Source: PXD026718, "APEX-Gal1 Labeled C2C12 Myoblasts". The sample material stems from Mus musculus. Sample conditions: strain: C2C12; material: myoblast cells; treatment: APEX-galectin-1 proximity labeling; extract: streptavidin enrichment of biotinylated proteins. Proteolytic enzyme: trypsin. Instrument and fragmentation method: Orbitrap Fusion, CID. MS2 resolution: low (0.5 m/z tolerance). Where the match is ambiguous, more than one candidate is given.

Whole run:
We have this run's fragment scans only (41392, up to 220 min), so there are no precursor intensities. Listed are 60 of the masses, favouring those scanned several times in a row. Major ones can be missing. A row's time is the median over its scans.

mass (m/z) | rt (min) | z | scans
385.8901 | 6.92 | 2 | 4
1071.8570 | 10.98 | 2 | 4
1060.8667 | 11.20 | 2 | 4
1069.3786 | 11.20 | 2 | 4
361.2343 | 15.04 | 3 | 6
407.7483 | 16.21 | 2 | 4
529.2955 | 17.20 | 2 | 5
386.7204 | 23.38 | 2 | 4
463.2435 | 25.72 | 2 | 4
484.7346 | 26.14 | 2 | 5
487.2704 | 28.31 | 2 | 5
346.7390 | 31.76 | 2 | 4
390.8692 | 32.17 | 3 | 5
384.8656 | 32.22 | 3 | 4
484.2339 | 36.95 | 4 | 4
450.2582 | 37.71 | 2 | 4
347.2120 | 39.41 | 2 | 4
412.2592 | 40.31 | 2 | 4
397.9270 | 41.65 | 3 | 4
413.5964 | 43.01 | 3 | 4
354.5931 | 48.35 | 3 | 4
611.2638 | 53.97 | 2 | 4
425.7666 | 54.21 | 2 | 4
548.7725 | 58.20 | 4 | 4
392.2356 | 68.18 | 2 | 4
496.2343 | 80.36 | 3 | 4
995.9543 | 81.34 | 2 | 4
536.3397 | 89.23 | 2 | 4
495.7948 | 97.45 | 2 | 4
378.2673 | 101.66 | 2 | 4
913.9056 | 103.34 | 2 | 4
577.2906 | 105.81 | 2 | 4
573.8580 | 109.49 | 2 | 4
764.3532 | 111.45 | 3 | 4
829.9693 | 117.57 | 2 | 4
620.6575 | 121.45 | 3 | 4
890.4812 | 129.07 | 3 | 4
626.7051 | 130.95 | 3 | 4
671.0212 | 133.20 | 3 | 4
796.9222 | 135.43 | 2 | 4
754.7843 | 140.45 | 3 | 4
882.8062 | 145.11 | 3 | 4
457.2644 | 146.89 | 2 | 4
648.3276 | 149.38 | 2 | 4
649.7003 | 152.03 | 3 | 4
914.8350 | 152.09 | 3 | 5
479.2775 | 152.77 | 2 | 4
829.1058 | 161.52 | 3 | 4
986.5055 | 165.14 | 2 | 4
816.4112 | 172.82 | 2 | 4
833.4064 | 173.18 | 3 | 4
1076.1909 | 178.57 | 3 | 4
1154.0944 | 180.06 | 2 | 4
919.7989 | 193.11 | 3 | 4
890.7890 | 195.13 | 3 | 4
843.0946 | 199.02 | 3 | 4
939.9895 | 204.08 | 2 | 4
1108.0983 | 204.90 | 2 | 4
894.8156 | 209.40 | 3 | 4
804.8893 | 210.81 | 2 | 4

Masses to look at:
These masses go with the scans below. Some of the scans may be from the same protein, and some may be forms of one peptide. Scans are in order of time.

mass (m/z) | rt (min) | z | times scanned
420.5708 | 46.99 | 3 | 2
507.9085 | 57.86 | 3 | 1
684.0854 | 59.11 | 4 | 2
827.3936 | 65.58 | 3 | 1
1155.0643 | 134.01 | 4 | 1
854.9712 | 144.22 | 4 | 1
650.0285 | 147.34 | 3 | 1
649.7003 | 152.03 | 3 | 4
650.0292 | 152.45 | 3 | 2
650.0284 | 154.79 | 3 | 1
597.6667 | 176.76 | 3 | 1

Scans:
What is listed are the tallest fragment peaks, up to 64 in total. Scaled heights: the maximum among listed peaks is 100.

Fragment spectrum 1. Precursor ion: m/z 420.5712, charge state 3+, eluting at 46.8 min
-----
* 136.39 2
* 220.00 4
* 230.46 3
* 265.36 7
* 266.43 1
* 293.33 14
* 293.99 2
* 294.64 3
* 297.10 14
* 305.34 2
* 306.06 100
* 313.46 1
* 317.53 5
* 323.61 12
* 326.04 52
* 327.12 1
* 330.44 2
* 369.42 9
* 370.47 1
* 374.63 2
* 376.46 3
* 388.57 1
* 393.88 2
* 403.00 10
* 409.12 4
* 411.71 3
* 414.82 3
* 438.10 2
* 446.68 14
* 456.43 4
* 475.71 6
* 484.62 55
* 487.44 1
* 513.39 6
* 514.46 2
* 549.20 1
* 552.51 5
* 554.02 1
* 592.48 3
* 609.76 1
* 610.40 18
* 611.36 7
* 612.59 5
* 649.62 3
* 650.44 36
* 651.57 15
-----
Call: YEK[+229.1629]PGSPPR
ID confidence: almost certain, 98%
Labelled peaks:
369.42,y3
456.43,y4
513.39,y5
610.40,y6
306.06,y6 2+
484.62,y7 2+
323.61,y7 3+
293.33,b2
650.44,b3
326.04,b3 2+
403.00,b5 2+
446.68,b6 2+
592.48,y6-H2O
265.36,a2
297.10,y6-H2O 2+ or y6-NH3 2+
414.82,parent-H2O 3+
370.47,y3 iso1
514.46,y5 iso1
611.36,y6 iso1
651.57,b3 iso1

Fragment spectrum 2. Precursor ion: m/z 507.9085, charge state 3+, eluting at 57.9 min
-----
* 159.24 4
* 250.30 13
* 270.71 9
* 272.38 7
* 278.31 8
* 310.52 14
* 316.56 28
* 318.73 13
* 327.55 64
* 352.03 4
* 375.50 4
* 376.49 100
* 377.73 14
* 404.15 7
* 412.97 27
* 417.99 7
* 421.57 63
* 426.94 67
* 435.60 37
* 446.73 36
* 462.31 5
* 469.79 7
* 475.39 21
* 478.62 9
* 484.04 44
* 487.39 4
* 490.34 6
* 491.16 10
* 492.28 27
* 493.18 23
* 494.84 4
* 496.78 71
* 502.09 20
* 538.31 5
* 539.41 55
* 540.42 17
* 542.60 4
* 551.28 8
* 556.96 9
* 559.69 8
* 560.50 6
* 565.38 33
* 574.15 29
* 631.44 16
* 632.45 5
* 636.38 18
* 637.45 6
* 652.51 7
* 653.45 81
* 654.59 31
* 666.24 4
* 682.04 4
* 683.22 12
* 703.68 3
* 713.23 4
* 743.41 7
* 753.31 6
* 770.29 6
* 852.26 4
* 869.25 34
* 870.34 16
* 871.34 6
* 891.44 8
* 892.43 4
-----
Call: WC[+57.0215]HDNGVNYK[+229.1629]
ID confidence: almost certain, 99%
Labelled peaks:
376.49,y1
539.41,y2
653.45,y3
327.55,y3 2+
462.31,y6 2+
484.04,b3
713.23,b5
770.29,b6
869.25,b7
435.60,b7 2+
492.28,b8 2+
574.15,b9 2+
636.38,y3-NH3
502.09,parent-H2O 3+
540.42,y2 iso1
637.45,y3-NH3 iso1
654.59,y3 iso1
870.34,b7 iso1

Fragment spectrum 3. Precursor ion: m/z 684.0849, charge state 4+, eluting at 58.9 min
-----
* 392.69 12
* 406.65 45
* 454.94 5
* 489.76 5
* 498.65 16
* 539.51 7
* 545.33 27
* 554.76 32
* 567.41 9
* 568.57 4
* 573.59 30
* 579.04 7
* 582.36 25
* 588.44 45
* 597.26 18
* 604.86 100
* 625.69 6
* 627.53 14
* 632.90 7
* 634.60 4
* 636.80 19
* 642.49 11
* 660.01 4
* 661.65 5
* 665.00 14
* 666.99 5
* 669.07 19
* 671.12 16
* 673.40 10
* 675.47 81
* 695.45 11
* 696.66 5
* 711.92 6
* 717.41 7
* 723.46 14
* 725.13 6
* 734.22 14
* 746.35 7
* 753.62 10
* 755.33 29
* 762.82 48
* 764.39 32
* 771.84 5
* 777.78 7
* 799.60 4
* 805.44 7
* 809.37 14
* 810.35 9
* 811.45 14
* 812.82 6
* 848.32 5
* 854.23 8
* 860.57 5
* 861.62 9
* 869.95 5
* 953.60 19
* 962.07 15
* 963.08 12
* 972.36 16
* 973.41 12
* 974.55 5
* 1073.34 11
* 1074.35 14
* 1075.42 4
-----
Call: [+229.1629]-RPGAAEPSPDGTTGHTYNQYTQR
ID confidence: almost certain, 99%
Labelled peaks:
567.41,y4
695.45,y5
809.37,y6
972.36,y7
1073.34,y8
869.95,y15 2+
962.07,y17 2+
811.45,b6
406.65,b6 2+
454.94,b7 2+
632.90,b11 2+
734.22,b13 2+
762.82,b14 2+
554.76,b15 3+
588.44,b16 3+
642.49,b17 3+
753.62,b14-H2O 2+
568.57,y4 iso1
810.35,y6 iso1

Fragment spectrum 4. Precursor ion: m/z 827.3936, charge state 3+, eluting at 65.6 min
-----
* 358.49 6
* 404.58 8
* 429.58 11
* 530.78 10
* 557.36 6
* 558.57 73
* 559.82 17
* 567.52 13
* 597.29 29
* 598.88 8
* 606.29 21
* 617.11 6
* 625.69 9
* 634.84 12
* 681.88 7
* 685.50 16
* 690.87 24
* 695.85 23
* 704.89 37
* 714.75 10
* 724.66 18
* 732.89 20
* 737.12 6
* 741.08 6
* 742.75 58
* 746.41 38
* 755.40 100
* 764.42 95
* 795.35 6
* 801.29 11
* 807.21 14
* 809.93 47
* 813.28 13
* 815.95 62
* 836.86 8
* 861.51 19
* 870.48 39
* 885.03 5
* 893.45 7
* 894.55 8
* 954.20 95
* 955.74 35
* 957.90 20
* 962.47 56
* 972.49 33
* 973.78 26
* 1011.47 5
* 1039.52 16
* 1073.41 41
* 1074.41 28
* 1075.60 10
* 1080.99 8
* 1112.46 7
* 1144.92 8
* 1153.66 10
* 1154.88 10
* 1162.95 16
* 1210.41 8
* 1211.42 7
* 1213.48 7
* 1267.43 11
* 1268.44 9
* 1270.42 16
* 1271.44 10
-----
Relative to scan 3, the neutral mass is about 253.15 Da lighter. The peaks in common include scan 3's y4, y7 and y8. Shifted by that mass: scan 3's b6 to 558.57 (b4 here).
Call: [+229.1629]-GAAEPSPDGTTGHTYNQYTQR
ID confidence: almost certain, 99%
Labelled peaks:
567.52,y4
972.49,y7
1073.41,y8
358.49,b2
429.58,b3
558.57,b4
742.75,b6
1011.47,b9
1112.46,b10
1213.48,b11
836.86,b15 2+
893.45,b16 2+
957.90,b17 2+
1153.66,b20 2+
1074.41,y8 iso1

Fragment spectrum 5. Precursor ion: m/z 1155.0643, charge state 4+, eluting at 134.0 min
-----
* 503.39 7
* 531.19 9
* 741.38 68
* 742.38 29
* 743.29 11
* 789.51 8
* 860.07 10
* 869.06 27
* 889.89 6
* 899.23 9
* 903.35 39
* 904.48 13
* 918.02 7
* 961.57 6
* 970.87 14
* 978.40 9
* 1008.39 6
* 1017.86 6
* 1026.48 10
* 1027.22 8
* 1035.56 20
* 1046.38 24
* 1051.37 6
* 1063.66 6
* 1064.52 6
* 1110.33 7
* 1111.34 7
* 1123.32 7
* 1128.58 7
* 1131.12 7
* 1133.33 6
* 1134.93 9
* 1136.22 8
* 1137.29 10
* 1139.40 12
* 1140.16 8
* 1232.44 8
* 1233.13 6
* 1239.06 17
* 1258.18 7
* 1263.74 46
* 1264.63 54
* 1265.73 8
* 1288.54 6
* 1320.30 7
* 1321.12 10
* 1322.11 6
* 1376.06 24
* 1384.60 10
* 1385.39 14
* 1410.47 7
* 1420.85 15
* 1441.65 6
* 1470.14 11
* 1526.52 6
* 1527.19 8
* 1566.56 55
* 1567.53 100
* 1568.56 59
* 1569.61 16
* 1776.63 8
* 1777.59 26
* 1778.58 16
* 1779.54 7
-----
Call: [+229.1629]-TPFITNPGYDTENGIQLPGTTHQQPSVGQQM[+15.9949]IFEEHGFR
ID confidence: highly likely, 90%
Labelled peaks:
1777.59,y15
1263.74,y22 2+
1321.12,y23 2+
1384.60,y24 2+
1470.14,y26 2+
1527.19,y27 2+
1133.33,y30 3+
1239.06,y33 3+
789.51,b5
903.35,b6
869.06,b14 2+
1123.32,b19 2+
1420.85,b24 2+
904.48,b6 iso1
1778.58,y15 iso1

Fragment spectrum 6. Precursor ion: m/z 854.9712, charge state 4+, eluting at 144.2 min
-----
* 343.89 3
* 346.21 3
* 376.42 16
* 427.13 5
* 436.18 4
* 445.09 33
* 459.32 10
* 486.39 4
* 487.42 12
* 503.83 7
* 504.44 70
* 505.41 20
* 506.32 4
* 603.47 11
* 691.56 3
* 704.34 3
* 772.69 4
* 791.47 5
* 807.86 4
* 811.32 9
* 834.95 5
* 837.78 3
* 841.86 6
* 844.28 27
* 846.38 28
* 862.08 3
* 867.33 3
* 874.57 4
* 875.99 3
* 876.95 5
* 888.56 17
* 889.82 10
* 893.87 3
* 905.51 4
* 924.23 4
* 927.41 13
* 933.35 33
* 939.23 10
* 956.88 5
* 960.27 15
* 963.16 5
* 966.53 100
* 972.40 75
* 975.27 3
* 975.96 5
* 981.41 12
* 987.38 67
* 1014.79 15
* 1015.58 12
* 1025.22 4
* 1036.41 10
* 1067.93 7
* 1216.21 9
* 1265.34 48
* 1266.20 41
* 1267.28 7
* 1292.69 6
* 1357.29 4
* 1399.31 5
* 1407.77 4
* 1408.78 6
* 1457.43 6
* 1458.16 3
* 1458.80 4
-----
Call: TDELPQLVTLPHPNLHGPEILDVPSTVQK[+229.1629]
ID confidence: almost certain, 99%
Labelled peaks:
376.42,y1
504.44,y2
603.47,y3
791.47,y5
888.56,y6
445.09,y6 2+
987.38,y25 3+
346.21,b3
459.32,b4
834.95,b15 2+
1265.34,b23 2+
844.28,b23 3+
1357.29,b25 2+
1407.77,b26 2+
939.23,b26 3+
1457.43,b27 2+
1014.79,b28 3+
486.39,y2-H2O
487.42,y2-NH3
505.41,y2 iso1

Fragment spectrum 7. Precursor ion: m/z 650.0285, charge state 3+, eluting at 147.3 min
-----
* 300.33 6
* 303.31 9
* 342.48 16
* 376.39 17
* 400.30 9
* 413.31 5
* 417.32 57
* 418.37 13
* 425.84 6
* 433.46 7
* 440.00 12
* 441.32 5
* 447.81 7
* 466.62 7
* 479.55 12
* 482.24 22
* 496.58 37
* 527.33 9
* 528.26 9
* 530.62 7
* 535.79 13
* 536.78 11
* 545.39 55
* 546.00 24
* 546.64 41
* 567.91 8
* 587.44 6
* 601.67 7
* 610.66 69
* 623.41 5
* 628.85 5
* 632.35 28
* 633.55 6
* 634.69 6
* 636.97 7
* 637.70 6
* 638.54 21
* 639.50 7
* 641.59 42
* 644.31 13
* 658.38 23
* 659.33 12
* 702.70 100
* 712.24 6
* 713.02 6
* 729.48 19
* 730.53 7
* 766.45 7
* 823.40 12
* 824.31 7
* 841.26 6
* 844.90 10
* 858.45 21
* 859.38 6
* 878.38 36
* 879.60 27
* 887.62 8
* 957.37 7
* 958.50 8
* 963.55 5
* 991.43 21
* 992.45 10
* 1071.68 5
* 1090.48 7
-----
Call: [+229.1629]-GVTYN[+0.9840]IIVEALQNQR
ID confidence: highly likely, 95%
Labelled peaks:
303.31,y2
417.32,y3
545.39,y4
658.38,y5
729.48,y6
858.45,y7
479.55,y8 2+
535.79,y9 2+
878.38,b6
440.00,b6 2+
991.43,b7
496.58,b7 2+
546.00,b8 2+
610.66,b9 2+
702.70,b11 2+
766.45,b12 2+
823.40,b13 2+
887.62,b14 2+
400.30,y3-NH3
528.26,y4-NH3
632.35,b4-H2O
644.31,parent-H2O 3+
418.37,y3 iso1
659.33,y5 iso1
730.53,y6 iso1
859.38,y7 iso1
992.45,b7 iso1

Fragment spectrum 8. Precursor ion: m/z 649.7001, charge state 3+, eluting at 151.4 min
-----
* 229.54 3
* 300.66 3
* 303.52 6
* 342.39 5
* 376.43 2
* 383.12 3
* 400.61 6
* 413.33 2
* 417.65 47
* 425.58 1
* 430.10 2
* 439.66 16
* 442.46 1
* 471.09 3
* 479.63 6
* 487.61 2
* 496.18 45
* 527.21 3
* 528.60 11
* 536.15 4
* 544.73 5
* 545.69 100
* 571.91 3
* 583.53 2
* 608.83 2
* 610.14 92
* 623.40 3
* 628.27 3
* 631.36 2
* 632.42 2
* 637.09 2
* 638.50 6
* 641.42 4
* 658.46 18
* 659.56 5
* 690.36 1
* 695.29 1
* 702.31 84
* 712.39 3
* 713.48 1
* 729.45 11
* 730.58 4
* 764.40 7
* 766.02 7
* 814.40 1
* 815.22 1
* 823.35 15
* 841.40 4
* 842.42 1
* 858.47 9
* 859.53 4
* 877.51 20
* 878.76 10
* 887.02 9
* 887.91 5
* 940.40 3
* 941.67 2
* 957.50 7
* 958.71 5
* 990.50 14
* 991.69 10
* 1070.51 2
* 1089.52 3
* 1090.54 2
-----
Against scan 7, the neutral mass is about 0.99 Da lighter. Shared peaks include that scan's b8 2+, b11 2+, b12 2+, b13 2+, y3, y5, y6 and y7.
Call: [+229.1629]-GVTYNIIVEALQNQR
ID confidence: almost certain, 99%
Labelled peaks:
417.65,y3
658.46,y5
729.45,y6
858.47,y7
957.50,y8
764.40,b5
877.51,b6
439.66,b6 2+
990.50,b7
496.18,b7 2+
545.69,b8 2+
610.14,b9 2+
702.31,b11 2+
766.02,b12 2+
823.35,b13 2+
887.02,b14 2+
712.39,y6-NH3
659.56,y5 iso1
713.48,y6-NH3 iso1
730.58,y6 iso1
991.69,b7 iso1

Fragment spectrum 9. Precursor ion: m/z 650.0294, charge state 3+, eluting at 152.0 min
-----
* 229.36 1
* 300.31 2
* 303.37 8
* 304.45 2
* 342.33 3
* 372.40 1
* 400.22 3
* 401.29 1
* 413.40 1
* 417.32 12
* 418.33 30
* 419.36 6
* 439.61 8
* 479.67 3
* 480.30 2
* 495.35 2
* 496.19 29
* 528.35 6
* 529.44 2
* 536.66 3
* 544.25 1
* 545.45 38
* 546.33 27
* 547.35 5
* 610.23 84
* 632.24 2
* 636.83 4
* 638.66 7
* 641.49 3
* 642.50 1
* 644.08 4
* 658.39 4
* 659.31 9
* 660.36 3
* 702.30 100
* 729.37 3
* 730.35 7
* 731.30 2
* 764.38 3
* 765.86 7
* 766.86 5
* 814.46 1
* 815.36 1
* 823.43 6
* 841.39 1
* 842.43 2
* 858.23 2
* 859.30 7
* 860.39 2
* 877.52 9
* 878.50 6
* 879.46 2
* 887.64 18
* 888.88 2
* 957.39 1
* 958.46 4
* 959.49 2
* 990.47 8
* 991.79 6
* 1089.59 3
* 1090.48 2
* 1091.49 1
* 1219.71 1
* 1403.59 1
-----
The same precursor as scan 7, but 5 min later. A modification may sit on another residue here, which would move the fragments between the two sites. The peaks in common include that scan's b6 2+, b7 2+, b9 2+, b11 2+, b13 2+, b14 2+ and y8 2+.
Call: [+229.1629]-GVTYNIIVEALQN[+0.9840]QR
ID confidence: more likely than not, 80%
Competing matches: [+229.1629]-GVTYNIIVEALQNQ[+0.9840]R (less likely, 10%); [+229.1629]-GVTYNIIVEALQ[+0.9840]NQR (less likely, 5%)
The doubt is over which residue is modified.
Labelled peaks (first sequence):
418.33,y3
659.31,y5
730.35,y6
958.46,y8
479.67,y8 2+
764.38,b5
877.52,b6
439.61,b6 2+
990.47,b7
496.19,b7 2+
1089.59,b8
545.45,b8 2+
610.23,b9 2+
702.30,b11 2+
765.86,b12 2+
823.43,b13 2+
887.64,b14 2+
400.22,y3-H2O
644.08,parent-H2O 3+
419.36,y3 iso1
660.36,y5 iso1
959.49,y8 iso1

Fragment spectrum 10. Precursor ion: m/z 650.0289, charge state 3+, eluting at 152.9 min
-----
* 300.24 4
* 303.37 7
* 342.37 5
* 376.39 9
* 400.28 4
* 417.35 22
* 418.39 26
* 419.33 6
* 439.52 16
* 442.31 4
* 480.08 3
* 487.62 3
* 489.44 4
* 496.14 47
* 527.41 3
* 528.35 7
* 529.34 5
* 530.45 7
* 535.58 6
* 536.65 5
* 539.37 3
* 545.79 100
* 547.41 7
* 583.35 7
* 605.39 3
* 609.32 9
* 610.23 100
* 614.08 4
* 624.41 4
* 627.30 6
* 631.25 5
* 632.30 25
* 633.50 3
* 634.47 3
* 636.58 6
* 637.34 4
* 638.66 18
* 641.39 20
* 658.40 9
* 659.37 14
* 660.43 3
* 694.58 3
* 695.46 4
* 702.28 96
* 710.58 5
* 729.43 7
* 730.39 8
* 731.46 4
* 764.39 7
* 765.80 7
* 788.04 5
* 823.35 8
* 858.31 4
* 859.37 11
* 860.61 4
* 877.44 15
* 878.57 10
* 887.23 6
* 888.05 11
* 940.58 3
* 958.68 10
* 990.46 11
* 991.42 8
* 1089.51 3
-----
Same precursor as scan 7, but 6 min later. A modification may sit on another residue here, which would move the fragments between the two sites. Recurring here: scan 7's b7 2+, b8 2+, b9 2+, b11 2+ and b13 2+.
Call: [+229.1629]-GVTYNIIVEALQN[+0.9840]QR
ID confidence: about even, 55%
Competing matches: [+229.1629]-GVTYNIIVEALQ[+0.9840]NQR (less likely, 25%); [+229.1629]-GVTYNIIVEALQNQ[+0.9840]R (less likely, 5%)
The doubt is over which residue is modified.
Labelled peaks (first sequence):
659.37,y5
730.39,y6
859.37,y7
764.39,b5
877.44,b6
990.46,b7
496.14,b7 2+
545.79,b8 2+
610.23,b9 2+
702.28,b11 2+
823.35,b13 2+
632.30,b4-H2O
660.43,y5 iso1
878.57,b6 iso1
991.42,b7 iso1

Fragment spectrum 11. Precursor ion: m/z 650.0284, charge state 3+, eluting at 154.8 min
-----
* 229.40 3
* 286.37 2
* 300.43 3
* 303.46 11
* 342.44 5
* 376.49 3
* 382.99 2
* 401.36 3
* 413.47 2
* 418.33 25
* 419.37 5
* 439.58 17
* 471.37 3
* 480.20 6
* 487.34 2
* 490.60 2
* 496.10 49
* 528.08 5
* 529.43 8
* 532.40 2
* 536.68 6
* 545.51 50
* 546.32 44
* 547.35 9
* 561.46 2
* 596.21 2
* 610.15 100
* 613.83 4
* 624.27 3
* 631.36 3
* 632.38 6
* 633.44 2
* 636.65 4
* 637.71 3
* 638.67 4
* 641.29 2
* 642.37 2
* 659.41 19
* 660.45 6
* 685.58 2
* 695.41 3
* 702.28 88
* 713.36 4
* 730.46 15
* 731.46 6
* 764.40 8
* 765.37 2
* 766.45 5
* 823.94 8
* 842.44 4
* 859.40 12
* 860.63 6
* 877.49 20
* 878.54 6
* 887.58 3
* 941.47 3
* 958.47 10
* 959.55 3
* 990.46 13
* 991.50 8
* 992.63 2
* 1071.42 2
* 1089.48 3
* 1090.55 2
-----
Same precursor as scan 7, but 7 min later. A modification may sit on another residue here, which would move the fragments between the two sites. Recurring here: that scan's b7 2+, b8 2+, b11 2+ and b14 2+.
Call: [+229.1629]-GVTYNIIVEALQN[+0.9840]QR
ID confidence: more likely than not, 80%
Competing matches: [+229.1629]-GVTYNIIVEALQNQ[+0.9840]R (less likely, 10%); [+229.1629]-GVTYNIIVEALQ[+0.9840]NQR (less likely, 10%)
The doubt is over which residue is modified.
Labelled peaks (first sequence):
418.33,y3
546.32,y4
659.41,y5
730.46,y6
859.40,y7
958.47,y8
487.34,b3
764.40,b5
877.49,b6
990.46,b7
496.10,b7 2+
545.51,b8 2+
610.15,b9 2+
702.28,b11 2+
823.94,b13 2+
887.58,b14 2+
642.37,y5-NH3
713.36,y6-NH3
842.44,y7-NH3
941.47,y8-NH3
632.38,b4-H2O
419.37,y3 iso1
547.35,y4 iso1
633.44,b4-H2O iso1
660.45,y5 iso1
765.37,b5 iso1
959.55,y8 iso1
991.50,b7 iso1

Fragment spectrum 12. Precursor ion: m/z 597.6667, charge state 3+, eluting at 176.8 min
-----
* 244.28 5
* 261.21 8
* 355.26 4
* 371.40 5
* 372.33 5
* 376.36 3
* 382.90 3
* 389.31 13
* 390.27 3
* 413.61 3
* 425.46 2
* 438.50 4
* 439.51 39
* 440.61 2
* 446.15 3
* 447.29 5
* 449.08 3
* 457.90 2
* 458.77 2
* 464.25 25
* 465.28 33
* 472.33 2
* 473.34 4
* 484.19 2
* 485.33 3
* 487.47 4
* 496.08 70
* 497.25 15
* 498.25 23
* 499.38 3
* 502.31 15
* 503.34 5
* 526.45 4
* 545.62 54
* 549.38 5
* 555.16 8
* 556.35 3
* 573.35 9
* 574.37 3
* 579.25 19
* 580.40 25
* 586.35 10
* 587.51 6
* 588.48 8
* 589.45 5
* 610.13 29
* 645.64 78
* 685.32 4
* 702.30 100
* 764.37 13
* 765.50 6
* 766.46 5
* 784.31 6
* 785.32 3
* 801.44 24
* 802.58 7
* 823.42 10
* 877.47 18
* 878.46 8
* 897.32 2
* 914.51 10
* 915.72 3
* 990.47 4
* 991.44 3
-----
Against scan 8, this peptide measures about 156.10 Da lighter. The peaks in common include that scan's b5, b6, b6 2+, b7, b7 2+, b8 2+, b9 2+ and b13 2+. Moved by the same mass: that scan's y3 to 261.21 (y2 here), y5 to 502.31 (y4 here), y6 to 573.35 (y5 here), y7 to 702.30 (y6 here), y8 to 801.44 (y7 here).
Call: [+229.1629]-GVTYNIIVEALQNQ
ID confidence: almost certain, 99%
Labelled peaks:
261.21,y2
389.31,y3
502.31,y4
573.35,y5
702.30,y6
801.44,y7
914.51,y8
764.37,b5
877.47,b6
439.51,b6 2+
990.47,b7
496.08,b7 2+
545.62,b8 2+
610.13,b9 2+
645.64,b10 2+
823.42,b13 2+
390.27,y3 iso1
503.34,y4 iso1
574.37,y5 iso1
765.50,b5 iso1
802.58,y7 iso1
878.46,b6 iso1
991.44,b7 iso1

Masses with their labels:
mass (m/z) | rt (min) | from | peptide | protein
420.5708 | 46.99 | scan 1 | YEK[+229.1629]PGSPPR | Fn1
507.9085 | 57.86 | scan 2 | WC[+57.0215]HDNGVNYK[+229.1629] | Fn1
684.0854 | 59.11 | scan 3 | [+229.1629]-RPGAAEPSPDGTTGHTYNQYTQR | Fn1
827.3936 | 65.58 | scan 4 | [+229.1629]-GAAEPSPDGTTGHTYNQYTQR | Fn1
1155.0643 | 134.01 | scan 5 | [+229.1629]-TPFITNPGYDTENGIQLPGTTHQQPSVGQQM[+15.9949]IFEEHGFR | Fn1
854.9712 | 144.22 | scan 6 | TDELPQLVTLPHPNLHGPEILDVPSTVQK[+229.1629] | Fn1
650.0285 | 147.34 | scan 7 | [+229.1629]-GVTYN[+0.9840]IIVEALQNQR | Fn1
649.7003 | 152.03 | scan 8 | [+229.1629]-GVTYNIIVEALQNQR | Fn1
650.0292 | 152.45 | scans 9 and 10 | [+229.1629]-GVTYNIIVEALQN[+0.9840]QR (site uncertain) | Fn1
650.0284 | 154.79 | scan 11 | [+229.1629]-GVTYNIIVEALQN[+0.9840]QR (site uncertain) | Fn1
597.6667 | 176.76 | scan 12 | [+229.1629]-GVTYNIIVEALQNQ | Fn1

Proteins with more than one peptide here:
- Scans 1, 2, 3, 4, 5, 6, 7, 8, 9, 10, 11 and 12: 8 peptides of Fibronectin (Fn1, P11276). These scans cover residues 2027-2035, 2081-2148, 2255-2269, 2340-2349 and 2425-2447 of its 2477 residues.